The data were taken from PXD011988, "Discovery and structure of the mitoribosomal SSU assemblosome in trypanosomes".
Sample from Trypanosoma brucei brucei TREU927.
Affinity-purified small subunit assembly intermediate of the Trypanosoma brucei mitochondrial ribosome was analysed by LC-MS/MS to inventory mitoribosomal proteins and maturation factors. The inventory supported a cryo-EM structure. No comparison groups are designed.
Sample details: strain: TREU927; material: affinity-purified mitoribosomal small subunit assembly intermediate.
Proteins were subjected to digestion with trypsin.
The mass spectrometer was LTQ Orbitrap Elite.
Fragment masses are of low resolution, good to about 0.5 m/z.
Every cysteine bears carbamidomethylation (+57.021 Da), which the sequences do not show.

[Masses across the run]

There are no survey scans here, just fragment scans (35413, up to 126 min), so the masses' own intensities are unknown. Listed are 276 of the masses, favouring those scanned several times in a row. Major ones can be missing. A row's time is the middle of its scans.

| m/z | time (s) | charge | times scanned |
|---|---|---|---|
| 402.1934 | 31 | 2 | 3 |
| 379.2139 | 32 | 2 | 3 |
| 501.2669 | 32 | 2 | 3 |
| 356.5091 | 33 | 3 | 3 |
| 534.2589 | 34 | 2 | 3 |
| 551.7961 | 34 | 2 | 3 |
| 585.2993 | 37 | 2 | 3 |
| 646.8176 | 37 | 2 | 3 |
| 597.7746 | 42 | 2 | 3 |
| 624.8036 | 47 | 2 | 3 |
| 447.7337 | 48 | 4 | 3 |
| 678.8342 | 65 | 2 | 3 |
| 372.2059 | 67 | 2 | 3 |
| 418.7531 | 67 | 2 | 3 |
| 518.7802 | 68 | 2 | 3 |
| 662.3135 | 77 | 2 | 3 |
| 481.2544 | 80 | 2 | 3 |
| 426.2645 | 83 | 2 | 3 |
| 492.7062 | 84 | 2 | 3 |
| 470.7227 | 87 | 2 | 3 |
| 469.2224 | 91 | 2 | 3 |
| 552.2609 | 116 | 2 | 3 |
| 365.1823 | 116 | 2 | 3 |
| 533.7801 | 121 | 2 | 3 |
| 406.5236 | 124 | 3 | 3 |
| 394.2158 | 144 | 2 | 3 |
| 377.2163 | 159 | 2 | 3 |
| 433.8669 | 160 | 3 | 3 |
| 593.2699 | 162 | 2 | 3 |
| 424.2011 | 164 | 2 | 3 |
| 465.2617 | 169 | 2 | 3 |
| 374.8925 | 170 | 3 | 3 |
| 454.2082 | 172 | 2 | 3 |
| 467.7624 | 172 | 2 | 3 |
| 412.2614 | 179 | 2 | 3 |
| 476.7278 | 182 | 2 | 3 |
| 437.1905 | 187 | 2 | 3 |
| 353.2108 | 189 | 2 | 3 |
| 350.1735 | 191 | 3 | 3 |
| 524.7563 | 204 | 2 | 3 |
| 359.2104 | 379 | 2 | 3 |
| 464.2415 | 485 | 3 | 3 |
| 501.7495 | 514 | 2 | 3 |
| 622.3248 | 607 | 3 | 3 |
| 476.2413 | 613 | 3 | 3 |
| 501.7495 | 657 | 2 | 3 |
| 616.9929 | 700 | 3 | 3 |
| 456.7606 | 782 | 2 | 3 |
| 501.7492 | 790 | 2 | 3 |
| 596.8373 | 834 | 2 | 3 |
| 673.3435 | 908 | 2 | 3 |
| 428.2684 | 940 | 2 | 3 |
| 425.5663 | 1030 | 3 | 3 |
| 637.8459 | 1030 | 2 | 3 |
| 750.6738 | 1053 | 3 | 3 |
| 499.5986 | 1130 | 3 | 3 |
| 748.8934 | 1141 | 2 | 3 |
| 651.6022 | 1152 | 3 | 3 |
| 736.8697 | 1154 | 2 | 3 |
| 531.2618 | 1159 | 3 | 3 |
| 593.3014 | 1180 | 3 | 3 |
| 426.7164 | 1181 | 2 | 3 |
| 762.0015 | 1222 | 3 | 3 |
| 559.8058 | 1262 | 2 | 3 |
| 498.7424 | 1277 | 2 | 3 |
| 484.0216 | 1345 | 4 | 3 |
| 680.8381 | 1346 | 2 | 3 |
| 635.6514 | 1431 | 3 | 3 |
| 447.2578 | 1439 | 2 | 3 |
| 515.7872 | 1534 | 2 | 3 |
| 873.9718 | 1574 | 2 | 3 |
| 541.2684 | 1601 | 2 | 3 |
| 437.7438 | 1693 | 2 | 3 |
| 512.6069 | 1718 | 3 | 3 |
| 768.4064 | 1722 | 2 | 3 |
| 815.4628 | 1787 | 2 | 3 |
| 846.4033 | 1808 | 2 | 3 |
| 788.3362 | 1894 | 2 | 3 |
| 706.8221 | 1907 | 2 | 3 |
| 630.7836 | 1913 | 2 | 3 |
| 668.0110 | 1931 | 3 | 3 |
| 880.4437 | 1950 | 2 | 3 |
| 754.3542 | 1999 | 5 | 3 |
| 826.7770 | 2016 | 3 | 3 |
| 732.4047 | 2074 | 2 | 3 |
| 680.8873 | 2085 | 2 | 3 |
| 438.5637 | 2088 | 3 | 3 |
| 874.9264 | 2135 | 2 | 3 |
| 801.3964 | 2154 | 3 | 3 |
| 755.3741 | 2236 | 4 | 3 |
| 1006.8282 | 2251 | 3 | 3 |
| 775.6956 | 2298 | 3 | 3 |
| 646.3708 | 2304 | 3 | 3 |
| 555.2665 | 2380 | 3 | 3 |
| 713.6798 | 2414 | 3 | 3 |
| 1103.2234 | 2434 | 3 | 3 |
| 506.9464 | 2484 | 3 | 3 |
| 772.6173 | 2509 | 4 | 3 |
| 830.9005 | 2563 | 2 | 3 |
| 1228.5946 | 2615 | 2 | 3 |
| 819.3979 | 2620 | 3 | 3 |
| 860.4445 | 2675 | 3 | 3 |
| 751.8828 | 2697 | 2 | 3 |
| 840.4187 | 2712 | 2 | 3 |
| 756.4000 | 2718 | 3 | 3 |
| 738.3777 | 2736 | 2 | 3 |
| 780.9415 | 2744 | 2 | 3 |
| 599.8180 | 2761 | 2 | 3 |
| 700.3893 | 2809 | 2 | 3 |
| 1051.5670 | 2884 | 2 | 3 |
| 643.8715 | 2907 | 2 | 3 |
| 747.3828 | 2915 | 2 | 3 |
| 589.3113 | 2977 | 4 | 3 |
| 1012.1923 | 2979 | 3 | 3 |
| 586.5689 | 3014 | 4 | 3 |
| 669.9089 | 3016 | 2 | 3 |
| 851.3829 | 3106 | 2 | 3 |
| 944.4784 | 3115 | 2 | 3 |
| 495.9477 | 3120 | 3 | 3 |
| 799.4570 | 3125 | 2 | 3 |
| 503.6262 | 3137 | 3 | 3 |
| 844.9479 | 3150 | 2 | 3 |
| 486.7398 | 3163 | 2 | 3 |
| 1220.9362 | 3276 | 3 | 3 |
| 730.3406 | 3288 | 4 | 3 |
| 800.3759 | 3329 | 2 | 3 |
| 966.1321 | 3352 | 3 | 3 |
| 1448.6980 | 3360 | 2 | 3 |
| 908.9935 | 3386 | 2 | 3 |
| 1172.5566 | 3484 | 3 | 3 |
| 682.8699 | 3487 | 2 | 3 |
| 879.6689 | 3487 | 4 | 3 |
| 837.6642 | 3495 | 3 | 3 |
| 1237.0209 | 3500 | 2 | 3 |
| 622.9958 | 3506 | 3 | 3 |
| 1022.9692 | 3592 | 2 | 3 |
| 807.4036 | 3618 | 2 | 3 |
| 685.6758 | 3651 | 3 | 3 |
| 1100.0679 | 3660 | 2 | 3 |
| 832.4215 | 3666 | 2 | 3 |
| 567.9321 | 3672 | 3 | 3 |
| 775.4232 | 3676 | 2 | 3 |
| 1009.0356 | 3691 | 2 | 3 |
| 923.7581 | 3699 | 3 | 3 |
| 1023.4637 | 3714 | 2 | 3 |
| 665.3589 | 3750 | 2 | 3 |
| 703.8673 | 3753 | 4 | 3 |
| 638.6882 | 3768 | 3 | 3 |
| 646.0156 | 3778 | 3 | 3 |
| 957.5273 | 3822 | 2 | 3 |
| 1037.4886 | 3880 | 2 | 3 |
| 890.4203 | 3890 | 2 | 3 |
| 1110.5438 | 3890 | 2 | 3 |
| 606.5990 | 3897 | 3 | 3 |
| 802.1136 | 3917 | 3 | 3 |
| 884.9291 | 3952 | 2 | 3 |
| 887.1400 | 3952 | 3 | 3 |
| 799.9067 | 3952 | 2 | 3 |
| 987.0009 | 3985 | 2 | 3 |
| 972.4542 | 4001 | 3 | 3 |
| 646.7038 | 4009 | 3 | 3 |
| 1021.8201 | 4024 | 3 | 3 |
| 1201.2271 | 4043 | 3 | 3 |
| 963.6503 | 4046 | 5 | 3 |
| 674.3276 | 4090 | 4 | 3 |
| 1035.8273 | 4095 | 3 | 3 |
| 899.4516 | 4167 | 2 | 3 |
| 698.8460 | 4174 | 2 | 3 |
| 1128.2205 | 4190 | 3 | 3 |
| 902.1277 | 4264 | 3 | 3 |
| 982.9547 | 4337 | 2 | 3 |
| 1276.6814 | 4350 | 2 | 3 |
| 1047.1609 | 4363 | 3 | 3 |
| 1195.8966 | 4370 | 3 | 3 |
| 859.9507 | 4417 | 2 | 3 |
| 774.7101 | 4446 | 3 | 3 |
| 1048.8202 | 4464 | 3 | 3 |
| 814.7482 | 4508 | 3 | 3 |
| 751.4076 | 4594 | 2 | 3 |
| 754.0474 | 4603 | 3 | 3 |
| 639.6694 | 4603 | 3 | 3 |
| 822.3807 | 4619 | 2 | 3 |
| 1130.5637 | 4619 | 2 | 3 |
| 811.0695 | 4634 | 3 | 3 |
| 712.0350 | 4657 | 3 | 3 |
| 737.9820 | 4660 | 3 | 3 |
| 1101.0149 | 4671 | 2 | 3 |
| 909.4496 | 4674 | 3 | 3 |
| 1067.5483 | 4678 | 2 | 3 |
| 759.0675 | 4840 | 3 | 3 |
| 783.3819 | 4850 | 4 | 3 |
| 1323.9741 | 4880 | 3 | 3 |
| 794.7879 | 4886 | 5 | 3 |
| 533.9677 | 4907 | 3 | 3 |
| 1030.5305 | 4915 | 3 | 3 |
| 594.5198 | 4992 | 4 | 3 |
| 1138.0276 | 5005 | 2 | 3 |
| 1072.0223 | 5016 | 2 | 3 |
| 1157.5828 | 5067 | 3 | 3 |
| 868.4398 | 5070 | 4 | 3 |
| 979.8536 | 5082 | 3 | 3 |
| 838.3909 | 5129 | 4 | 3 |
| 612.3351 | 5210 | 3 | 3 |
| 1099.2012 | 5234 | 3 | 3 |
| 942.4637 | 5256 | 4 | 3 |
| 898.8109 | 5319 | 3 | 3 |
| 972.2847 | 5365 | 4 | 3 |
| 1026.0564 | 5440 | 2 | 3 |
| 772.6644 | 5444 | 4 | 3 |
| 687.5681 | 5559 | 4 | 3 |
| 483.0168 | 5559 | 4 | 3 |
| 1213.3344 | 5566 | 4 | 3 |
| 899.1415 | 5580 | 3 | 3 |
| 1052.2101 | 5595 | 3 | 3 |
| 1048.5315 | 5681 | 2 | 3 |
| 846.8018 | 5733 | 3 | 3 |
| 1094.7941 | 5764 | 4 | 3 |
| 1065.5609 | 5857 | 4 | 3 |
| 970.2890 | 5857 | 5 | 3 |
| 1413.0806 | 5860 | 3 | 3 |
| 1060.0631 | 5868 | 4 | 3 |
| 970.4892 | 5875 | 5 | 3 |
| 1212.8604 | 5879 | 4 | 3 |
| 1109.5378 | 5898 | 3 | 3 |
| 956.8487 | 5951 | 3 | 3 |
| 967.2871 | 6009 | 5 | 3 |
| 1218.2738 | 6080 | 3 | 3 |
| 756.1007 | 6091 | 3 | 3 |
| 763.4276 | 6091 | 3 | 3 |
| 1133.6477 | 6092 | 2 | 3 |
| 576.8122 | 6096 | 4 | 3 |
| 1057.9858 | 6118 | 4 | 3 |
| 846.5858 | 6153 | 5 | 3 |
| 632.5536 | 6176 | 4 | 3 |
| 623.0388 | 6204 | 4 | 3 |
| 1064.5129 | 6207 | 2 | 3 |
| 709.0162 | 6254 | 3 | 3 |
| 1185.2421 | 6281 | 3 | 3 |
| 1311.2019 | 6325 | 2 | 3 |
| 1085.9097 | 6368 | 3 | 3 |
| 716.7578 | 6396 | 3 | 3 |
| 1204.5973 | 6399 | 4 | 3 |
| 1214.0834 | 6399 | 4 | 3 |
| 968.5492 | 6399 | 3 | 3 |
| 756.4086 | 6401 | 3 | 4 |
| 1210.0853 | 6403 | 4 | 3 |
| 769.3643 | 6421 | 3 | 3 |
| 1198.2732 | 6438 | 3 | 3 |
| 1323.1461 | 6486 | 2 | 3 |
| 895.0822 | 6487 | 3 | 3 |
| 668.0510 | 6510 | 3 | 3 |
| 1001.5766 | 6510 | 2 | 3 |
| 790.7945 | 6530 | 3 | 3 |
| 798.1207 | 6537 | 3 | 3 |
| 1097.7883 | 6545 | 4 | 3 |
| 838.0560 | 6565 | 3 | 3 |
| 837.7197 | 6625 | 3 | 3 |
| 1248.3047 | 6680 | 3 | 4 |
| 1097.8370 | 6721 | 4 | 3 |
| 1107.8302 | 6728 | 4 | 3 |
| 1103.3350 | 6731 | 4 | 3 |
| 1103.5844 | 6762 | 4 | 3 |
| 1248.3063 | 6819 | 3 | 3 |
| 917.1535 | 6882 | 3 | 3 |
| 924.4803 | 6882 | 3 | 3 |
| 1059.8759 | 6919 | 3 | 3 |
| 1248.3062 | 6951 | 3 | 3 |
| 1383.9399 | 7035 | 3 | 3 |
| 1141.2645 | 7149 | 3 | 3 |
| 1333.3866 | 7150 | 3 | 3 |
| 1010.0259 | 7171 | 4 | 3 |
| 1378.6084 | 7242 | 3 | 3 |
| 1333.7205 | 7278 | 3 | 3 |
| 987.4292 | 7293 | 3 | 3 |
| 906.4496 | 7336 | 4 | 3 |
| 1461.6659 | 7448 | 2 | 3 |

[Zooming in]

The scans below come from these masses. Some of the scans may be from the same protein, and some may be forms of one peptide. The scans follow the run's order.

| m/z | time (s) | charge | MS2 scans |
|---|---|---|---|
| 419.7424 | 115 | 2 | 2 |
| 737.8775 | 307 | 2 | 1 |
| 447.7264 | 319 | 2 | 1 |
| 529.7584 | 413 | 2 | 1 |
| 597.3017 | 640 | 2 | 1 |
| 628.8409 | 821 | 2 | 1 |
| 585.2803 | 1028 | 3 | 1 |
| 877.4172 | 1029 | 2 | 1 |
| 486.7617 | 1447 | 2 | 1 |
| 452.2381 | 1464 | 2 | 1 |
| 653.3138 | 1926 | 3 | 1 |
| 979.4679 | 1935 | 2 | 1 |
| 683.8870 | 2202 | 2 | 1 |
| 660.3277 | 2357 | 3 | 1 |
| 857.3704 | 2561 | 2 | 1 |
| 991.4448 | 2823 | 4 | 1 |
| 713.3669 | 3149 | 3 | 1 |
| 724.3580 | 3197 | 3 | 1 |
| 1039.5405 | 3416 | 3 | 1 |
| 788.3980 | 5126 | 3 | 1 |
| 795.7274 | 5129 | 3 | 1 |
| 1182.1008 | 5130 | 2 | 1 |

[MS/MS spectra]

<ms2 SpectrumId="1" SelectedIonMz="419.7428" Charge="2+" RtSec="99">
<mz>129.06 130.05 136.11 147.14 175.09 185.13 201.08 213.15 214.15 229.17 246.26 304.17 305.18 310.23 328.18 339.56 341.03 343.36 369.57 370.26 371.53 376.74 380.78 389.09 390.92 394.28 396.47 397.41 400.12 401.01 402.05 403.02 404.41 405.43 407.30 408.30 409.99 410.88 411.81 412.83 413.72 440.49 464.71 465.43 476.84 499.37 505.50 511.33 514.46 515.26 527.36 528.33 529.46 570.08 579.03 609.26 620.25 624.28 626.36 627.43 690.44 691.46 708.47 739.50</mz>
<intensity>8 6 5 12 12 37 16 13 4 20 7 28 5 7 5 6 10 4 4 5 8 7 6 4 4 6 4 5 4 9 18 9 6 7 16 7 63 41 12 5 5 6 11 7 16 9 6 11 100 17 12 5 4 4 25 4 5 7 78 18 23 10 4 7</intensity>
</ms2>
Fragment matches: [(147.14, "y1"), (511.33, "y5"), (626.36, "y6"), (739.50, "y7"), (370.26, "y7(2+)"), (213.15, "b2"), (328.18, "b3"), (310.23, "b3-H2O"), (185.13, "a2"), (627.43, "y6 iso1")]
Interpretation: VIDGLHGK
P(correct): 95%
From: Uncharacterized protein (Tb11.02.4810, Q384X3)

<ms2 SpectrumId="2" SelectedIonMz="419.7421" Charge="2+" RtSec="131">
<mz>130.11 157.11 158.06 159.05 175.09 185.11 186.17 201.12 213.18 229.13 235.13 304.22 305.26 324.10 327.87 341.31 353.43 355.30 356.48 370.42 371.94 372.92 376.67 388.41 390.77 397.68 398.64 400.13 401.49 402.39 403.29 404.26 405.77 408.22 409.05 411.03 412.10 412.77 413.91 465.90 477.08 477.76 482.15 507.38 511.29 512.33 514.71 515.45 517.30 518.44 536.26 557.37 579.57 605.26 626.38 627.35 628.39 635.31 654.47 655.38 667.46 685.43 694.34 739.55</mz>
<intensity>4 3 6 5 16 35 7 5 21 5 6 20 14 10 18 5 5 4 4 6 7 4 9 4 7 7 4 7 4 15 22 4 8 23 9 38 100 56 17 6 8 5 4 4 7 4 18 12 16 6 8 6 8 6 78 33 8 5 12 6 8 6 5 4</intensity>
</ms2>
Same precursor as scan 1. Recurring here: that scan's b2, y5, y6 and y7.
Fragment matches: [(341.31, "y3"), (511.29, "y5"), (626.38, "y6"), (739.55, "y7"), (213.18, "b2"), (635.31, "b6"), (130.11, "y1-NH3"), (324.10, "y3-NH3"), (185.11, "a2"), (411.03, "precursor-H2O(2+)"), (627.35, "y6 iso1")]
Interpretation: VIDGLHGK
P(correct): 95%
From: Uncharacterized protein (Tb11.02.4810, Q384X3)

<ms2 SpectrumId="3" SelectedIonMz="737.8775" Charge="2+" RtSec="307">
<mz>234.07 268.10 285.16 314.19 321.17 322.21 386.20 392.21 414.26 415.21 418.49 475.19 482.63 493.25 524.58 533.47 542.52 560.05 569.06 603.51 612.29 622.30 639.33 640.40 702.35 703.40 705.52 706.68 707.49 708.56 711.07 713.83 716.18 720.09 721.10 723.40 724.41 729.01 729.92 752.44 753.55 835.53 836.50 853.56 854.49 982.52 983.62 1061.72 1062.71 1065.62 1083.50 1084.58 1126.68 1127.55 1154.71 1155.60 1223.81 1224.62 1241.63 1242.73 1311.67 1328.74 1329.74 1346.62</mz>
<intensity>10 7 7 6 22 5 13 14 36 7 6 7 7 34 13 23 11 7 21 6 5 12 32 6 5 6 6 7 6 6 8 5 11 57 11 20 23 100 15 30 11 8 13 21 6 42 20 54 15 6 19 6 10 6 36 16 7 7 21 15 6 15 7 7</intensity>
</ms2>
Fragment matches: [(234.07, "y2"), (321.17, "y3"), (392.21, "y4"), (493.25, "y5"), (723.40, "y7"), (836.50, "y8"), (1061.72, "y10"), (285.16, "b2"), (414.26, "b3"), (639.33, "b5"), (752.44, "b6"), (853.56, "b7"), (982.52, "b8"), (1083.50, "b9"), (542.52, "b9(2+)"), (1154.71, "b10"), (1241.63, "b11"), (1328.74, "b12"), (475.19, "y5-H2O"), (268.10, "b2-NH3"), (835.53, "b7-H2O"), (1065.62, "b9-H2O"), (1224.62, "b11-NH3"), (1311.67, "b12-NH3"), (386.20, "a3"), (724.41, "a6"), (622.30, "y6 or b5-NH3"), (729.01, "precursor-H2O(2+)"), (415.21, "b3 iso1"), (640.40, "b5 iso1"), (753.55, "b6 iso1"), (854.49, "b7 iso1"), (983.62, "b8 iso1"), (1062.71, "y10 iso1"), (1084.58, "b9 iso1"), (1155.60, "b10 iso1"), (1242.73, "b11 iso1"), (1329.74, "b12 iso1")]
Interpretation: RQEPQLTETASSK
P(correct): 99%
From: Uncharacterized protein (Tb10.26.0430, Q389J3)

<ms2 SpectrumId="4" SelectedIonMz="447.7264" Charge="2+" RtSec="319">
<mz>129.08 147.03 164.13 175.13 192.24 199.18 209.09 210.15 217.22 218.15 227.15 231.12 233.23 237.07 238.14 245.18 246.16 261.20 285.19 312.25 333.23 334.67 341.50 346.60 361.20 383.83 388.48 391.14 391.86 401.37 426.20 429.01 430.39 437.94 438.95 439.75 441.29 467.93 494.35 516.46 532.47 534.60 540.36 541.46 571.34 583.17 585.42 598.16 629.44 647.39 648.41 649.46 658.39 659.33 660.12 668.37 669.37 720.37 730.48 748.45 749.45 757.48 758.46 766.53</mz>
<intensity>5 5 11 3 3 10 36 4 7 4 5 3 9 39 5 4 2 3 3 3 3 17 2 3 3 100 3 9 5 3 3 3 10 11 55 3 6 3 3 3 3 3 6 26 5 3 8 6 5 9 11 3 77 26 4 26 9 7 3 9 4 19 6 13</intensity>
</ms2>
Fragment matches: [(571.34, "y5"), (658.39, "y6"), (757.48, "y7"), (237.07, "b2"), (585.42, "b6"), (748.45, "b7"), (730.48, "b7-H2O"), (209.09, "a2"), (720.37, "a7"), (438.95, "precursor-H2O(2+)"), (659.33, "y6 iso1"), (749.45, "b7 iso1"), (758.46, "y7 iso1")]
Interpretation: HVSGFGYK
P(correct): 70%
From: Uncharacterized protein (Tb11.02.4810, Q384X3), if the peptide is right

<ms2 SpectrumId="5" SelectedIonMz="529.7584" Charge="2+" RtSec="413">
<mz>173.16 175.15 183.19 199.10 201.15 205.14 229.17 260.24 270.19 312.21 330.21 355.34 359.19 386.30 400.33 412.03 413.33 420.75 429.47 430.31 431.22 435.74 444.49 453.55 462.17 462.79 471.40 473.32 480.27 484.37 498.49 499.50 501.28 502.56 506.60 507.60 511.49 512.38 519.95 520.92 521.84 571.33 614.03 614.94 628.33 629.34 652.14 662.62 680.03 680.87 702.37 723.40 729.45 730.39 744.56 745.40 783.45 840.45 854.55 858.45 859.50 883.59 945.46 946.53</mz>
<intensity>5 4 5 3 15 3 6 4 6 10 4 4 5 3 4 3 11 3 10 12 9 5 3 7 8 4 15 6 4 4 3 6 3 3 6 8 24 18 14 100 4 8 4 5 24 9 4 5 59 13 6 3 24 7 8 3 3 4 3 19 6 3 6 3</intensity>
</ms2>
Fragment matches: [(205.14, "y2"), (484.37, "y5"), (571.33, "y6"), (628.33, "y7"), (729.45, "y8"), (858.45, "y9"), (945.46, "y10"), (201.15, "b2"), (330.21, "b3"), (431.22, "b4"), (783.45, "b8"), (854.55, "b9"), (471.40, "b10(2+)"), (840.45, "y9-H2O"), (183.19, "b2-H2O"), (312.21, "b3-H2O"), (173.16, "a2"), (413.33, "y4 or b4-H2O"), (520.92, "precursor-H2O(2+)"), (629.34, "y7 iso1"), (730.39, "y8 iso1"), (859.50, "y9 iso1"), (946.53, "y10 iso1")]
Interpretation: LSETGSAHASV
P(correct): 99%
From: Uncharacterized protein (Tb11.02.4810, Q384X3)

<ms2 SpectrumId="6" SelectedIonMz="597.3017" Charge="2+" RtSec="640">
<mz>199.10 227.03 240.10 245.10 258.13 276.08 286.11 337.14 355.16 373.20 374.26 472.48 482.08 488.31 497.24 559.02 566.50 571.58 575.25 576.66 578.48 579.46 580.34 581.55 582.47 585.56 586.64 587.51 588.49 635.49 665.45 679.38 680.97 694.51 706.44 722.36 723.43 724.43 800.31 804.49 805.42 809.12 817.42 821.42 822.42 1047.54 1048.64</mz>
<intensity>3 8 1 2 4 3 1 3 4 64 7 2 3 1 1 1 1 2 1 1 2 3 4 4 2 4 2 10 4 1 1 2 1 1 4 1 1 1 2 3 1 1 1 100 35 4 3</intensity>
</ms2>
Fragment matches: [(276.08, "y2"), (373.20, "y3"), (488.31, "y4"), (472.48, "b4"), (706.44, "b6"), (821.42, "b7"), (1047.54, "b9"), (258.13, "y2-H2O"), (355.16, "y3-H2O"), (804.49, "b7-NH3"), (374.26, "y3 iso1"), (805.42, "b7-NH3 iso1"), (822.42, "b7 iso1"), (1048.64, "b9 iso1")]
Interpretation: RAMLYADPEK
P(correct): 99%
From: Uncharacterized protein (Tb11.02.4810, Q384X3)

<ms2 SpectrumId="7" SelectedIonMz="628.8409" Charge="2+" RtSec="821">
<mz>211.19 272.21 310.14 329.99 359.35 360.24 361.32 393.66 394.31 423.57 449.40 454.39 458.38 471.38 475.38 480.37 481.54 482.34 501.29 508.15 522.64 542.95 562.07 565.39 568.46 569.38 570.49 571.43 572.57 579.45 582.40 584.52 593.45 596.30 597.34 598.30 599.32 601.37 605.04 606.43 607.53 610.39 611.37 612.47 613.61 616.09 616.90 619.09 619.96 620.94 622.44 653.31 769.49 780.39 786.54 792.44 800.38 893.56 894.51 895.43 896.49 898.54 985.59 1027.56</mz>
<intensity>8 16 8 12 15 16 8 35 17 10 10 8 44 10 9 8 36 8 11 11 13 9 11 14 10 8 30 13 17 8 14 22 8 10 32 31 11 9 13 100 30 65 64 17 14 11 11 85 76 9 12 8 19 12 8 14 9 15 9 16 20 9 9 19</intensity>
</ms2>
Fragment matches: [(272.21, "y2"), (582.40, "y5"), (786.54, "y7"), (393.66, "y7(2+)"), (458.38, "y8(2+)"), (572.57, "y10(2+)"), (471.38, "b4"), (985.59, "b9")]
Interpretation: IVEEFGGPRPR
P(correct): 95%
From: Uncharacterized protein (Tb11.02.4810, Q384X3)

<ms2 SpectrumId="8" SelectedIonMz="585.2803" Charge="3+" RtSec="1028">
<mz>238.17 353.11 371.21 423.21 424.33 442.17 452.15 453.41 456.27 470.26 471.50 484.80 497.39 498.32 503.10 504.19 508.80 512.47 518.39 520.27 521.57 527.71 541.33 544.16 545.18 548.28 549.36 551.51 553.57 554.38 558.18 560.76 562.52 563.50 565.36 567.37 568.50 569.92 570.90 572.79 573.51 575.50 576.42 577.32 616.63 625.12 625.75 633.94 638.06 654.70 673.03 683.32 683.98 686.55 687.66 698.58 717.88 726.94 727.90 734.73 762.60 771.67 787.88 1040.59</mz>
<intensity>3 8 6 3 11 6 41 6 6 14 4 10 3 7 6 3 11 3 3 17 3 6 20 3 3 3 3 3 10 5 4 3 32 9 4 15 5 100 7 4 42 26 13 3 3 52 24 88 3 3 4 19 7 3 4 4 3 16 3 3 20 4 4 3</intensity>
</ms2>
Fragment matches: [(541.33, "y9(2+)"), (569.92, "y10(2+)"), (633.94, "y11(2+)"), (683.32, "y12(2+)"), (726.94, "y13(2+)"), (762.60, "y14(2+)"), (508.80, "y14(3+)"), (498.32, "y4-NH3"), (371.21, "b4-H2O"), (470.26, "b5-H2O")]
Interpretation: ETASVQGPCHDGNLLR
P(correct): 99%
From: Uncharacterized protein (Tb10.26.0430, Q389J3)

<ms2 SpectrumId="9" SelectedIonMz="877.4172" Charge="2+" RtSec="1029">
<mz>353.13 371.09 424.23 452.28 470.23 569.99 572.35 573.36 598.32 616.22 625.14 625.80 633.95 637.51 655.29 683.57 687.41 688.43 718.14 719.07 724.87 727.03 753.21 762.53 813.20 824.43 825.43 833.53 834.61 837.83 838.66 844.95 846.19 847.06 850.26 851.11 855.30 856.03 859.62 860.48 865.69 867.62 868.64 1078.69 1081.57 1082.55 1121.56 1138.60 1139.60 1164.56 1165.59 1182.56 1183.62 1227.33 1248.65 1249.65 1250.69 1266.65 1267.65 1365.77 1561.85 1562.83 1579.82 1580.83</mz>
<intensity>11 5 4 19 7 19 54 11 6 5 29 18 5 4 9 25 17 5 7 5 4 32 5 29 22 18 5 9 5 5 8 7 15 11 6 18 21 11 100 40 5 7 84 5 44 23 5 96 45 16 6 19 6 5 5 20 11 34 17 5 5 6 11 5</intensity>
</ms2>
The same neutral mass as scan 8, in a different charge state and at about the same time. The peaks in common include that scan's y10(2+), y11(2+), y12(2+), y13(2+) and y14(2+).
Fragment matches: [(572.35, "y5"), (687.41, "y6"), (824.43, "y7"), (1081.57, "y9"), (1138.60, "y10"), (569.99, "y10(2+)"), (1266.65, "y11"), (633.95, "y11(2+)"), (1365.77, "y12"), (683.57, "y12(2+)"), (727.03, "y13(2+)"), (762.53, "y14(2+)"), (813.20, "y15(2+)"), (616.22, "b6"), (1182.56, "b11"), (1579.82, "b15"), (1121.56, "y10-NH3"), (1248.65, "y11-H2O"), (1249.65, "y11-NH3"), (371.09, "b4-H2O"), (470.23, "b5-H2O"), (598.32, "b6-H2O"), (655.29, "b7-H2O"), (1164.56, "b11-H2O"), (1561.85, "b15-H2O"), (1562.83, "b15-NH3"), (868.64, "precursor-H2O(2+)"), (573.36, "y5 iso1"), (688.43, "y6 iso1"), (825.43, "y7 iso1"), (1082.55, "y9 iso1"), (1139.60, "y10 iso1"), (1183.62, "b11 iso1"), (1250.69, "y11-NH3 iso1"), (1267.65, "y11 iso1"), (1580.83, "b15 iso1")]
Interpretation: ETASVQGPCHDGNLLR
P(correct): 99%
From: Uncharacterized protein (Tb10.26.0430, Q389J3)

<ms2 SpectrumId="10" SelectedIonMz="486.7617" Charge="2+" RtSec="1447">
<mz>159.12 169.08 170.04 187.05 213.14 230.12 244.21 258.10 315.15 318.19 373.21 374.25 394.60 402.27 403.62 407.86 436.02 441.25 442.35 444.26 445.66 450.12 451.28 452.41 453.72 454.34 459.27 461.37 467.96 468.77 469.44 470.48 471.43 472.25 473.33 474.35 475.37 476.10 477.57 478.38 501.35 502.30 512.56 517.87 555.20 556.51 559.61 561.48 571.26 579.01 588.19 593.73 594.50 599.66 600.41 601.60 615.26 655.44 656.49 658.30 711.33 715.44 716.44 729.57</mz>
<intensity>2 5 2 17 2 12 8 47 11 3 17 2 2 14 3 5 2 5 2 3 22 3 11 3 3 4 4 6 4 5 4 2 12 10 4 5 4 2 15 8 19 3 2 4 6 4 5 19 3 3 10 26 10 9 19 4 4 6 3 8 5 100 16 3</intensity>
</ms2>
Fragment matches: [(244.21, "y2"), (315.15, "y3"), (402.27, "y4"), (501.35, "y5"), (600.41, "y6"), (715.44, "y7"), (451.28, "y8(2+)"), (258.10, "b2"), (373.21, "b3"), (571.26, "b5"), (658.30, "b6"), (454.34, "b4-H2O"), (711.33, "b7-H2O"), (230.12, "a2"), (444.26, "a4"), (159.12, "W immonium"), (374.25, "b3 iso1"), (502.30, "y5 iso1"), (601.60, "y6 iso1"), (716.44, "y7 iso1")]
Interpretation: AWDVVSAPK
P(correct): 99%
From: Uncharacterized protein (Tb11.02.4810, Q384X3)

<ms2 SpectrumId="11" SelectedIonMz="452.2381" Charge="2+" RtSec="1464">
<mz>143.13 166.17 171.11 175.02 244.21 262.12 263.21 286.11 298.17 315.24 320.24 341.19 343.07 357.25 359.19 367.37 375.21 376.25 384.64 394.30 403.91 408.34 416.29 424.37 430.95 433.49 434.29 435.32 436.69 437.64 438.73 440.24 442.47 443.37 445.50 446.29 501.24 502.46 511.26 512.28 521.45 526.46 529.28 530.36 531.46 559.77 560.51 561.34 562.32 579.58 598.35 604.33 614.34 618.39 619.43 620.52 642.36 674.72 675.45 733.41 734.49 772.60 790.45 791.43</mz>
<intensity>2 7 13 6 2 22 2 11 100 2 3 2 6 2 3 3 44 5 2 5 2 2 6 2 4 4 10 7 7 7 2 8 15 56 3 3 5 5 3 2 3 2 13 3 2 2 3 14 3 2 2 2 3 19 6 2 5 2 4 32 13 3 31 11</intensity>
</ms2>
Fragment matches: [(175.02, "y1"), (262.12, "y2"), (375.21, "y3"), (561.34, "y4"), (618.39, "y5"), (733.41, "y6"), (790.45, "y7"), (171.11, "b2"), (286.11, "b3"), (343.07, "b4"), (529.28, "b5"), (642.36, "b6"), (357.25, "y3-H2O"), (511.26, "b5-H2O"), (143.13, "a2"), (501.24, "a5"), (614.34, "a6"), (443.37, "precursor-H2O(2+)"), (376.25, "y3 iso1"), (530.36, "b5 iso1"), (562.32, "y4 iso1"), (619.43, "y5 iso1"), (734.49, "y6 iso1"), (791.43, "y7 iso1")]
Interpretation: IGDGWISR
P(correct): 99%
From: Uncharacterized protein (Tb11.02.4810, Q384X3)

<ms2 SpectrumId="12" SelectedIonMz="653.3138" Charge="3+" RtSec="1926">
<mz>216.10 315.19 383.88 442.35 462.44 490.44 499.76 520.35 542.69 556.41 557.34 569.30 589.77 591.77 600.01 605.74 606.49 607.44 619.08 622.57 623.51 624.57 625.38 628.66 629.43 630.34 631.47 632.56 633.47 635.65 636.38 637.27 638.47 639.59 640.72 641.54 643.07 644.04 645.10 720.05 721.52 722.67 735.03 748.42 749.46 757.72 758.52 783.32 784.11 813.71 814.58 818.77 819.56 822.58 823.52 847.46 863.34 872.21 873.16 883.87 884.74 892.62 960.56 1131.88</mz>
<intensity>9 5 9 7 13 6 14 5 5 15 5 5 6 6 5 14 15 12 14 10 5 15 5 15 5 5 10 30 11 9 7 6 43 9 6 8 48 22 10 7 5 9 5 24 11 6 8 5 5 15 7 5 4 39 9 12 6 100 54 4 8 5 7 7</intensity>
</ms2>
Fragment matches: [(748.42, "y6"), (847.46, "y7"), (960.56, "y8"), (722.67, "y12(2+)"), (822.58, "y14(2+)"), (872.21, "y15(2+)"), (624.57, "y16(3+)"), (216.10, "b2"), (315.19, "b3"), (442.35, "b8(2+)"), (499.76, "b9(2+)"), (556.41, "b10(2+)"), (605.74, "b11(2+)"), (735.03, "b13(2+)"), (892.62, "b16(2+)"), (749.46, "y6 iso1")]
Interpretation: SKVEACAHDLVEESLDR
P(correct): 99%
From: Uncharacterized protein (Tb11.02.4810, Q384X3)

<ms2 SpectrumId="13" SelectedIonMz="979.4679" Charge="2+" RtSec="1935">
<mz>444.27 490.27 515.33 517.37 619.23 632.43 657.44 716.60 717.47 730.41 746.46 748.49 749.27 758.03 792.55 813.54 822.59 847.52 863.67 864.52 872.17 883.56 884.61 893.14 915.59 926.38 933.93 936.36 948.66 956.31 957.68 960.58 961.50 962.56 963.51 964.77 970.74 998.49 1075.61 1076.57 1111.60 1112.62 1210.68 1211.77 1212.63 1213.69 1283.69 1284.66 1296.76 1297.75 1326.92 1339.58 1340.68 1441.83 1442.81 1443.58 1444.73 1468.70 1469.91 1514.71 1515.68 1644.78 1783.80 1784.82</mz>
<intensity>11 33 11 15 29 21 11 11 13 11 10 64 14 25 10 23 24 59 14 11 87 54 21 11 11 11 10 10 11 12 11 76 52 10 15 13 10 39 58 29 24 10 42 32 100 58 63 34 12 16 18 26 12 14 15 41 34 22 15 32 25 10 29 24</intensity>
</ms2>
The same neutral mass as scan 12, in a different charge state and at about the same time. Shared peaks include that scan's y6, y7, y8, y14(2+) and y15(2+).
Fragment matches: [(490.27, "y4"), (619.23, "y5"), (748.49, "y6"), (847.52, "y7"), (960.58, "y8"), (1075.61, "y9"), (1212.63, "y10"), (1283.69, "y11"), (1443.58, "y12"), (1514.71, "y13"), (758.03, "y13(2+)"), (822.59, "y14(2+)"), (872.17, "y15(2+)"), (444.27, "b4"), (515.33, "b5"), (746.46, "b7"), (883.56, "b8"), (998.49, "b9"), (1111.60, "b10"), (1210.68, "b11"), (1339.58, "b12"), (1468.70, "b13"), (1783.80, "b16"), (730.41, "y6-H2O"), (813.54, "y14-H2O(2+)"), (657.44, "b6-H2O"), (970.74, "precursor-H2O(2+)"), (884.61, "b8 iso1"), (961.50, "y8 iso1"), (1076.57, "y9 iso1"), (1112.62, "b10 iso1"), (1211.77, "b11 iso1"), (1213.69, "y10 iso1"), (1284.66, "y11 iso1"), (1340.68, "b12 iso1"), (1444.73, "y12 iso1"), (1515.68, "y13 iso1"), (1784.82, "b16 iso1")]
Interpretation: SKVEACAHDLVEESLDR
P(correct): 99%
From: Uncharacterized protein (Tb11.02.4810, Q384X3)

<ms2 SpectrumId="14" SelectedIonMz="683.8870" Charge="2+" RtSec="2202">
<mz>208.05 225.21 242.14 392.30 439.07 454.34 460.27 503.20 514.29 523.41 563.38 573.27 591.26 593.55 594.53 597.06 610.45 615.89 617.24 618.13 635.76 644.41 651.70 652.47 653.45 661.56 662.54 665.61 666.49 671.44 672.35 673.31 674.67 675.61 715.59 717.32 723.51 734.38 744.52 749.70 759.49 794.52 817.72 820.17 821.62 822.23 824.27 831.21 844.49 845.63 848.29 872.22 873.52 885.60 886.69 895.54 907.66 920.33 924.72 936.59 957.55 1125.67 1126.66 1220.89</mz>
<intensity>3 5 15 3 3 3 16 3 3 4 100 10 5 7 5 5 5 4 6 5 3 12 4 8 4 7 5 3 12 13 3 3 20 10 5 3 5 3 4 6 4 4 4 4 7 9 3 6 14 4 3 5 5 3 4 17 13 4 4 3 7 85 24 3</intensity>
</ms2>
Fragment matches: [(460.27, "y4"), (573.27, "y5"), (644.41, "y6"), (715.59, "y7"), (844.49, "y8"), (957.55, "y9"), (1125.67, "y11"), (563.38, "y11(2+)"), (242.14, "b2"), (523.41, "b5"), (652.47, "b6"), (723.51, "b7"), (794.52, "b8"), (907.66, "b9"), (225.21, "b2-NH3"), (392.30, "b4-H2O"), (674.67, "precursor-H2O(2+)"), (653.45, "b6 iso1"), (845.63, "y8 iso1"), (1126.66, "y11 iso1")]
Interpretation: LQPALEAALNQAK
P(correct): 99%
From: Uncharacterized protein (Tb11.02.4810, Q384X3)

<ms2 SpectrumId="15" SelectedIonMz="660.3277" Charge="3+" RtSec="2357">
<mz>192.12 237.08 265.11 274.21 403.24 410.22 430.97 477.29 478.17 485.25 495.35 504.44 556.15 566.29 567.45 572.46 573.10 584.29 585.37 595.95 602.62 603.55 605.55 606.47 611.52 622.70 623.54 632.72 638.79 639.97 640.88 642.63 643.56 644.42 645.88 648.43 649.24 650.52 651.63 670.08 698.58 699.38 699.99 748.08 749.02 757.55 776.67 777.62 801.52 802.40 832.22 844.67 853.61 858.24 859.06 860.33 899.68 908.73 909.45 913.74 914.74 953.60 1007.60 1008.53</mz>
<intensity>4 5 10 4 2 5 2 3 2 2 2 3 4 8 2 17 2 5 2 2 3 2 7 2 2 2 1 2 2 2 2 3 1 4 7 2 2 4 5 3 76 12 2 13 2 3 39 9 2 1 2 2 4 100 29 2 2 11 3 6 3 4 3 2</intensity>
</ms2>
Fragment matches: [(274.21, "y2"), (566.29, "y4"), (605.55, "y9(2+)"), (670.08, "y10(2+)"), (698.58, "y11(2+)"), (748.08, "y12(2+)"), (776.67, "y13(2+)"), (858.24, "y14(2+)"), (908.73, "y15(2+)"), (265.11, "b2"), (485.25, "b4"), (584.29, "b5"), (853.61, "b14(2+)"), (237.08, "a2"), (567.45, "y4 iso1"), (585.37, "b5 iso1")]
Interpretation: YTYGVGEYNLRPYEVR
P(correct): 99%
From: Uncharacterized protein (Tb11.02.4810, Q384X3)

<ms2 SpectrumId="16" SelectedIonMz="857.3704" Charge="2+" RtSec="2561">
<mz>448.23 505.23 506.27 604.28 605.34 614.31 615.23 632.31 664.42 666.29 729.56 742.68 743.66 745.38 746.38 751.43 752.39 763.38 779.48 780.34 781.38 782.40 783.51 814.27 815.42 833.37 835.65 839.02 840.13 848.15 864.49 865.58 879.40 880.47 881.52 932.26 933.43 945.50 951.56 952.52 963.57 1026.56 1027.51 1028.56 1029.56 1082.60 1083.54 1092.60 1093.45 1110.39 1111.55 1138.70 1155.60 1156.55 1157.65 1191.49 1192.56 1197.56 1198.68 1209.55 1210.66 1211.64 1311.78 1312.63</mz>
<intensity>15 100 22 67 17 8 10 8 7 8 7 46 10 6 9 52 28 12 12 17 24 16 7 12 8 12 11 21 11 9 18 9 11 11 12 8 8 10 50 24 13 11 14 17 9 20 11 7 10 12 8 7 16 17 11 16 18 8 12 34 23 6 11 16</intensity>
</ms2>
Fragment matches: [(448.23, "y4"), (505.23, "y5"), (604.28, "y6"), (751.43, "y7"), (864.49, "y8"), (951.56, "y9"), (1082.60, "y10"), (1197.56, "y11"), (632.31, "b6"), (763.38, "b7"), (1110.39, "b10"), (1209.55, "b11"), (614.31, "b6-H2O"), (615.23, "b6-NH3"), (745.38, "b7-H2O"), (833.37, "b8-NH3"), (1092.60, "b10-H2O"), (1093.45, "b10-NH3"), (1191.49, "b11-H2O"), (1192.56, "b11-NH3"), (506.27, "y5 iso1"), (605.34, "y6 iso1"), (752.39, "y7 iso1"), (865.58, "y8 iso1"), (952.52, "y9 iso1"), (1083.54, "y10 iso1"), (1111.55, "b10 iso1"), (1210.66, "b11 iso1")]
Interpretation: SGEENDMSLFVGSADR
P(correct): 99%
From: Uncharacterized protein (Tb10.26.0430, Q389J3)

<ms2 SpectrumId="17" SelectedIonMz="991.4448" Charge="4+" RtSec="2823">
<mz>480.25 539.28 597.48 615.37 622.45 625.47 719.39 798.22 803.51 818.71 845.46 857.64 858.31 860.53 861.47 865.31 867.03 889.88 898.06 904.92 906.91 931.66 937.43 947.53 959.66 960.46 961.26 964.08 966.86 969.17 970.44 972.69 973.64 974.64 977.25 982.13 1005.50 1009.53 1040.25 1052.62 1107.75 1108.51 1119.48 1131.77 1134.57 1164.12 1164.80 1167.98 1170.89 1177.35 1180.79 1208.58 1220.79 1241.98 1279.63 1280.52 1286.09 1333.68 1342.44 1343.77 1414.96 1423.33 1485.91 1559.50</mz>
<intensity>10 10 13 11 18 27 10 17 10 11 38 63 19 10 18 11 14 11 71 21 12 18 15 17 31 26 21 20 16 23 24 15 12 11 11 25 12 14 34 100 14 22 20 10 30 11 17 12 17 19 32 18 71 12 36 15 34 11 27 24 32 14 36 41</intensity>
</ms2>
Fragment matches: [(845.46, "y7"), (959.66, "y8"), (1119.48, "y9"), (1279.63, "y10"), (818.71, "y13(2+)"), (931.66, "y15(2+)"), (1052.62, "y28(3+)"), (480.25, "b4"), (1107.75, "b21(2+)"), (1164.12, "b22(2+)"), (1286.09, "b24(2+)"), (857.64, "b24(3+)"), (1342.44, "b25(2+)"), (1559.50, "b28(2+)"), (1134.57, "b31(3+)"), (615.37, "y5-H2O"), (719.39, "b6-H2O"), (1040.25, "b28(3+) or y17(2+)"), (1280.52, "y10 iso1")]
Interpretation: YANMQEALKPQAGHSAGQMSILNEICCNPDAEEER isolated at M+1
P(correct): 75%
Could also be: YANMQEALKPQAGHSAGQMSILN[Deamidated]EICCNPDAEEER 5%
Either deamidation, or the instrument picked a heavier isotope.
From: Uncharacterized protein (Tb11.02.4810, Q384X3), if the peptide is right

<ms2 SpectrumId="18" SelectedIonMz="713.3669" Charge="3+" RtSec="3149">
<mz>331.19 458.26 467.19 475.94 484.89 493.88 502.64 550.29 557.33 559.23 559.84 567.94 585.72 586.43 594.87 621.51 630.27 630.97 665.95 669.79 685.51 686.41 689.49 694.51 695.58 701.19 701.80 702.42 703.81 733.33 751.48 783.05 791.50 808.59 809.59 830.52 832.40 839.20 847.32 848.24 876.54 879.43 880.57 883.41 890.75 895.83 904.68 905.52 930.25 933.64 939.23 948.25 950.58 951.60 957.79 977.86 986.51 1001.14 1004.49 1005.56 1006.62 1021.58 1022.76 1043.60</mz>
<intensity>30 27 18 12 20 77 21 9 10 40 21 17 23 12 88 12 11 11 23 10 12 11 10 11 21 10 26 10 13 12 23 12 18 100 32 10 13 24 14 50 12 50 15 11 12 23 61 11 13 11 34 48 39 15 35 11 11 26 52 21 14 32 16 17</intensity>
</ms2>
Fragment matches: [(331.19, "y3"), (557.33, "y5"), (751.48, "y7"), (808.59, "y8"), (879.43, "y9"), (950.58, "y10"), (475.94, "y10(2+)"), (1021.58, "y11"), (567.94, "y12(2+)"), (957.79, "y19(2+)"), (1001.14, "y20(2+)"), (733.33, "b6"), (832.40, "b7"), (1004.49, "b9"), (559.23, "b10(2+)"), (594.87, "b11(2+)"), (630.27, "b12(2+)"), (665.95, "b13(2+)"), (848.24, "b17(2+)"), (904.68, "b18(2+)"), (948.25, "b19(2+)"), (621.51, "b12-H2O(2+)"), (685.51, "b14-H2O(2+)"), (939.23, "b19-H2O(2+)"), (694.51, "y6 or b14(2+)"), (791.50, "b16(2+) or y8-NH3"), (809.59, "y8 iso1"), (880.57, "y9 iso1"), (951.60, "y10 iso1"), (1005.56, "b9 iso1"), (1022.76, "y11 iso1")]
Interpretation: HSYTEDVTALAAAGGHLLSPK
P(correct): 99%
From: Uncharacterized protein (Tb11.02.4810, Q384X3)

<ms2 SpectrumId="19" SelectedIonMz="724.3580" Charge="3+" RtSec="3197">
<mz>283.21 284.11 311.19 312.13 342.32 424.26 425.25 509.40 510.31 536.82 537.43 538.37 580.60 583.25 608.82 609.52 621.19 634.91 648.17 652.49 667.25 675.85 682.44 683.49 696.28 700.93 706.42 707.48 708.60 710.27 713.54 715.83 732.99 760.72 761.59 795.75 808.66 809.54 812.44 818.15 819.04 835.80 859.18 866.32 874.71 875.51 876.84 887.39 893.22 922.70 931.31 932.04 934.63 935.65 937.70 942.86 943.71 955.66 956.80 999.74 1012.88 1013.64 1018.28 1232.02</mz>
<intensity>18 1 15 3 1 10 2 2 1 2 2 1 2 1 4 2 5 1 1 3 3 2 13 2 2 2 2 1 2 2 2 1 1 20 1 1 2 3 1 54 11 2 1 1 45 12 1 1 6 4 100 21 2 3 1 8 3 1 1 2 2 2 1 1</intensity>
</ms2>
Fragment matches: [(935.65, "y8"), (580.60, "y10(2+)"), (608.82, "y11(2+)"), (682.44, "y12(2+)"), (760.72, "y14(2+)"), (818.15, "y15(2+)"), (874.71, "y16(2+)"), (931.31, "y17(2+)"), (621.19, "y17(3+)"), (311.19, "b2"), (424.26, "b3"), (652.49, "b5"), (808.66, "b7"), (283.21, "a2"), (425.25, "b3 iso1")]
Interpretation: FYLIDGVFGSHPSTNTPYR
P(correct): 99%
From: Uncharacterized protein (Tb11.02.4810, Q384X3)

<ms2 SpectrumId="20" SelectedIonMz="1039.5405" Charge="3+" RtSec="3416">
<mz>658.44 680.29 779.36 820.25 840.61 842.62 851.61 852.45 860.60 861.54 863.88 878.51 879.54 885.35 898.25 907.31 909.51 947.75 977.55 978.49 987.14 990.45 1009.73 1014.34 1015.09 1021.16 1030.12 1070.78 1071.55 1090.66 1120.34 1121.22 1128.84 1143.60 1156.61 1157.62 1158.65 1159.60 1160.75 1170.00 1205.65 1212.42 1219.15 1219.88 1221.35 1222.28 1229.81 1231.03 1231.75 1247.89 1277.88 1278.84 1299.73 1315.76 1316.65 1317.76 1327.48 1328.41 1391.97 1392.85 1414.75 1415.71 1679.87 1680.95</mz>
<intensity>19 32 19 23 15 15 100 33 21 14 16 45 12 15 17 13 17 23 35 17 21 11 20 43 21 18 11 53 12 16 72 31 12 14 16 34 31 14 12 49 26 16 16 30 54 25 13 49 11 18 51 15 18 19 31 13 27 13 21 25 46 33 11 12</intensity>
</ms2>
Fragment matches: [(680.29, "y8"), (779.36, "y9"), (878.51, "y10"), (977.55, "y11"), (1090.66, "y12"), (1205.65, "y13"), (1231.03, "y25(2+)"), (1009.73, "b9"), (820.25, "b15(2+)"), (863.88, "b16(2+)"), (907.31, "b17(2+)"), (1014.34, "b19(2+)"), (1070.78, "b20(2+)"), (1120.34, "b21(2+)"), (1170.00, "b22(2+)"), (1219.15, "b23(2+)"), (1247.89, "b24(2+)"), (947.75, "b18-H2O(2+)"), (879.54, "y10 iso1"), (978.49, "y11 iso1")]
Interpretation: DVFASHPVRPSAFNLSSVDIVVVGSGSSASK
P(correct): 90%
From: Uncharacterized protein (Tb11.02.4810, Q384X3)

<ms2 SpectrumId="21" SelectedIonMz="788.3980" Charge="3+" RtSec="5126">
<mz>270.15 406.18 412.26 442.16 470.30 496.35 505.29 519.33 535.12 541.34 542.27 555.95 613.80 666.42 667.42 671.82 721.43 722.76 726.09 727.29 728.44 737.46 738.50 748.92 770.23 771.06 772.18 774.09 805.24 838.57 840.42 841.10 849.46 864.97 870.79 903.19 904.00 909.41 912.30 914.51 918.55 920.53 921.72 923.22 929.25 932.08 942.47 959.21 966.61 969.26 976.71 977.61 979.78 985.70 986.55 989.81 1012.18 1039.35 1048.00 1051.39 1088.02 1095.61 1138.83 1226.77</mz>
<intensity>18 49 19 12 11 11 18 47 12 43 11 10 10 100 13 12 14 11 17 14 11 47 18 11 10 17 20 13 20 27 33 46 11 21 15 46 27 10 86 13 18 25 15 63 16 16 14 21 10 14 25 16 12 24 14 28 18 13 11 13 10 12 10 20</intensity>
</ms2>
Fragment matches: [(406.18, "y3"), (519.33, "y4"), (666.42, "y5"), (737.46, "y6"), (838.57, "y7"), (909.41, "y8"), (912.30, "y16(2+)"), (976.71, "y17(2+)"), (1012.18, "y18(2+)"), (270.15, "b3"), (412.26, "b5"), (541.34, "b6"), (1226.77, "b12"), (613.80, "b12(2+)"), (849.46, "b17(2+)"), (923.22, "b18(2+)"), (979.78, "b19(2+)"), (903.19, "y16-H2O(2+)"), (840.42, "b17-H2O(2+)"), (542.27, "b6 iso1"), (667.42, "y5 iso1"), (738.50, "y6 iso1")]
Interpretation: AVVAAEPSCDILLDATAFLCAR
P(correct): 99%
From: Uncharacterized protein (Tb11.02.4810, Q384X3)

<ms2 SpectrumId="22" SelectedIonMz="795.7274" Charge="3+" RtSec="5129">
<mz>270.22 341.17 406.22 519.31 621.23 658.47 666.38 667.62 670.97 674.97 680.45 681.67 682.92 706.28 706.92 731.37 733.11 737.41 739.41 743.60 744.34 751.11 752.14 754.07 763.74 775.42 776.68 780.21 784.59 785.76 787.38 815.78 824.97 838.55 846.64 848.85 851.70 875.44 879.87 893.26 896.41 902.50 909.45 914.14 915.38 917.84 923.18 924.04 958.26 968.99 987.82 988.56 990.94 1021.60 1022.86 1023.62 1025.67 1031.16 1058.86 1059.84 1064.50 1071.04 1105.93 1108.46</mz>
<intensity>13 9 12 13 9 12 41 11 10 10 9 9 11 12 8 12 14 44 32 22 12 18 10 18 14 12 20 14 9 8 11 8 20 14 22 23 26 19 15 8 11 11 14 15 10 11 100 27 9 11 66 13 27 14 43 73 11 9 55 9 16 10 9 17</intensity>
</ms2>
Relative to scan 21, the neutral mass is about 21.99 Da heavier. Recurring here: that scan's b3, y3, y4, y5, y6, y7 and y8. Moved by the same mass, divided by the ion's charge: that scan's y16(2+) to 923.18, y17(2+) to 987.82, y18(2+) to 1022.86.
Fragment matches: [(406.22, "y3"), (519.31, "y4"), (666.38, "y5"), (737.41, "y6"), (838.55, "y7"), (909.45, "y8"), (751.11, "y13(2+)"), (923.18, "y16(2+)"), (987.82, "y17(2+)"), (1022.86, "y18(2+)"), (1058.86, "y19(2+)"), (1108.46, "y20(2+)"), (270.22, "b3"), (341.17, "b4"), (824.97, "b16(2+)")]
Interpretation: AVVAAEPSCDILLDATAFLCAR and a sodium ion in place of a proton (+21.982 Da), position not fixed by the fragments
P(correct): 90%
From: Uncharacterized protein (Tb11.02.4810, Q384X3)

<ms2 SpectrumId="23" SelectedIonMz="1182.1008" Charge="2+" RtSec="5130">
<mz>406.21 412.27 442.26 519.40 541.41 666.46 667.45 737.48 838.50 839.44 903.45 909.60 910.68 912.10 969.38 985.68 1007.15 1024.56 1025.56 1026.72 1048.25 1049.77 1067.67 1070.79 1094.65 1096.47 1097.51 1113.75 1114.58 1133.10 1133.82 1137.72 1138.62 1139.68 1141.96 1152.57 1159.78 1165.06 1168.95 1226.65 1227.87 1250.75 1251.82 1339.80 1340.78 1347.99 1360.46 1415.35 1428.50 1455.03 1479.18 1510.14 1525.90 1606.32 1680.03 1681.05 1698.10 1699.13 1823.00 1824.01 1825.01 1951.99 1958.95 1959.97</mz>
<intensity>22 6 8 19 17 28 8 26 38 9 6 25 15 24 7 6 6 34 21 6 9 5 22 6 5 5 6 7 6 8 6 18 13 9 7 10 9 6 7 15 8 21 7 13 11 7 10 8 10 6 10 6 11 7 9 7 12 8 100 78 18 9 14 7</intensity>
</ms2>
Same neutral mass as scan 21, in a different charge state and at about the same time. Shared peaks include that scan's b12, y3, y4, y5, y6, y7, y8 and y16(2+).
Fragment matches: [(406.21, "y3"), (519.40, "y4"), (666.46, "y5"), (737.48, "y6"), (838.50, "y7"), (909.60, "y8"), (1024.56, "y9"), (1137.72, "y10"), (1250.75, "y11"), (1823.00, "y16"), (912.10, "y16(2+)"), (1951.99, "y17"), (412.27, "b5"), (541.41, "b6"), (1113.75, "b11"), (1226.65, "b12"), (1339.80, "b13"), (1525.90, "b15"), (1680.03, "b17-H2O"), (667.45, "y5 iso1"), (839.44, "y7 iso1"), (910.68, "y8 iso1"), (1025.56, "y9 iso1"), (1138.62, "y10 iso1"), (1251.82, "y11 iso1"), (1340.78, "b13 iso1"), (1681.05, "b17-H2O iso1"), (1824.01, "y16 iso1")]
Interpretation: AVVAAEPSCDILLDATAFLCAR
P(correct): 90%
From: Uncharacterized protein (Tb11.02.4810, Q384X3)

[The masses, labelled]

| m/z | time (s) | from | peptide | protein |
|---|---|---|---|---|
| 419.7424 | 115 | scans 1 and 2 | VIDGLHGK | Uncharacterized protein (Q384X3) |
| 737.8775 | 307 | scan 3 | RQEPQLTETASSK | Uncharacterized protein (Q389J3) |
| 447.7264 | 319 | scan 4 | HVSGFGYK (uncertain) | Uncharacterized protein (Q384X3), if the peptide is right |
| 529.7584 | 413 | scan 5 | LSETGSAHASV | Uncharacterized protein (Q384X3) |
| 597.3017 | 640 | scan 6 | RAMLYADPEK | Uncharacterized protein (Q384X3) |
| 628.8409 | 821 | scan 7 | IVEEFGGPRPR | Uncharacterized protein (Q384X3) |
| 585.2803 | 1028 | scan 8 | ETASVQGPCHDGNLLR | Uncharacterized protein (Q389J3) |
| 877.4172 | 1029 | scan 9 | ETASVQGPCHDGNLLR | Uncharacterized protein (Q389J3) |
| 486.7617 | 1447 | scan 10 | AWDVVSAPK | Uncharacterized protein (Q384X3) |
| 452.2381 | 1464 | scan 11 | IGDGWISR | Uncharacterized protein (Q384X3) |
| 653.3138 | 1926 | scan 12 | SKVEACAHDLVEESLDR | Uncharacterized protein (Q384X3) |
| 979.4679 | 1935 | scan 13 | SKVEACAHDLVEESLDR | Uncharacterized protein (Q384X3) |
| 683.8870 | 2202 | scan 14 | LQPALEAALNQAK | Uncharacterized protein (Q384X3) |
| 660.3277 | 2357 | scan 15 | YTYGVGEYNLRPYEVR | Uncharacterized protein (Q384X3) |
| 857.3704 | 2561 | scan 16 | SGEENDMSLFVGSADR | Uncharacterized protein (Q389J3) |
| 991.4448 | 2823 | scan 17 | YANMQEALKPQAGHSAGQMSILNEICCNPDAEEER isolated at M+1 (uncertain) | Uncharacterized protein (Q384X3), if the peptide is right |
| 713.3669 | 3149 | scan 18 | HSYTEDVTALAAAGGHLLSPK | Uncharacterized protein (Q384X3) |
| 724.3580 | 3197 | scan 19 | FYLIDGVFGSHPSTNTPYR | Uncharacterized protein (Q384X3) |
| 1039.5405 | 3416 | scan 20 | DVFASHPVRPSAFNLSSVDIVVVGSGSSASK | Uncharacterized protein (Q384X3) |
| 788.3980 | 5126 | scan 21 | AVVAAEPSCDILLDATAFLCAR | Uncharacterized protein (Q384X3) |
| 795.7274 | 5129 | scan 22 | AVVAAEPSCDILLDATAFLCAR, carrying a sodium ion in place of a proton (+21.982 Da) at an undetermined site | Uncharacterized protein (Q384X3) |
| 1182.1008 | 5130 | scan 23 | AVVAAEPSCDILLDATAFLCAR | Uncharacterized protein (Q384X3) |

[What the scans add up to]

- Scans 1, 2, 5, 6, 7, 10, 11, 12, 13, 14, 15, 18, 19, 20, 21, 22 and 23: 13 peptides of Uncharacterized protein (Tb11.02.4810, Q384X3). These scans cover residues 144-159, 218-225, 241-259, 323-333, 354-375, 429-462, 496-516, 519-549, 558-580 and 597-607 of its 607 residues. Scans 4 and 17 may belong here too.
- Scans 3, 8, 9 and 16: 3 peptides of Uncharacterized protein (Tb10.26.0430, Q389J3). These scans cover residues 461-473, 479-494 and 517-532 of its 607 residues.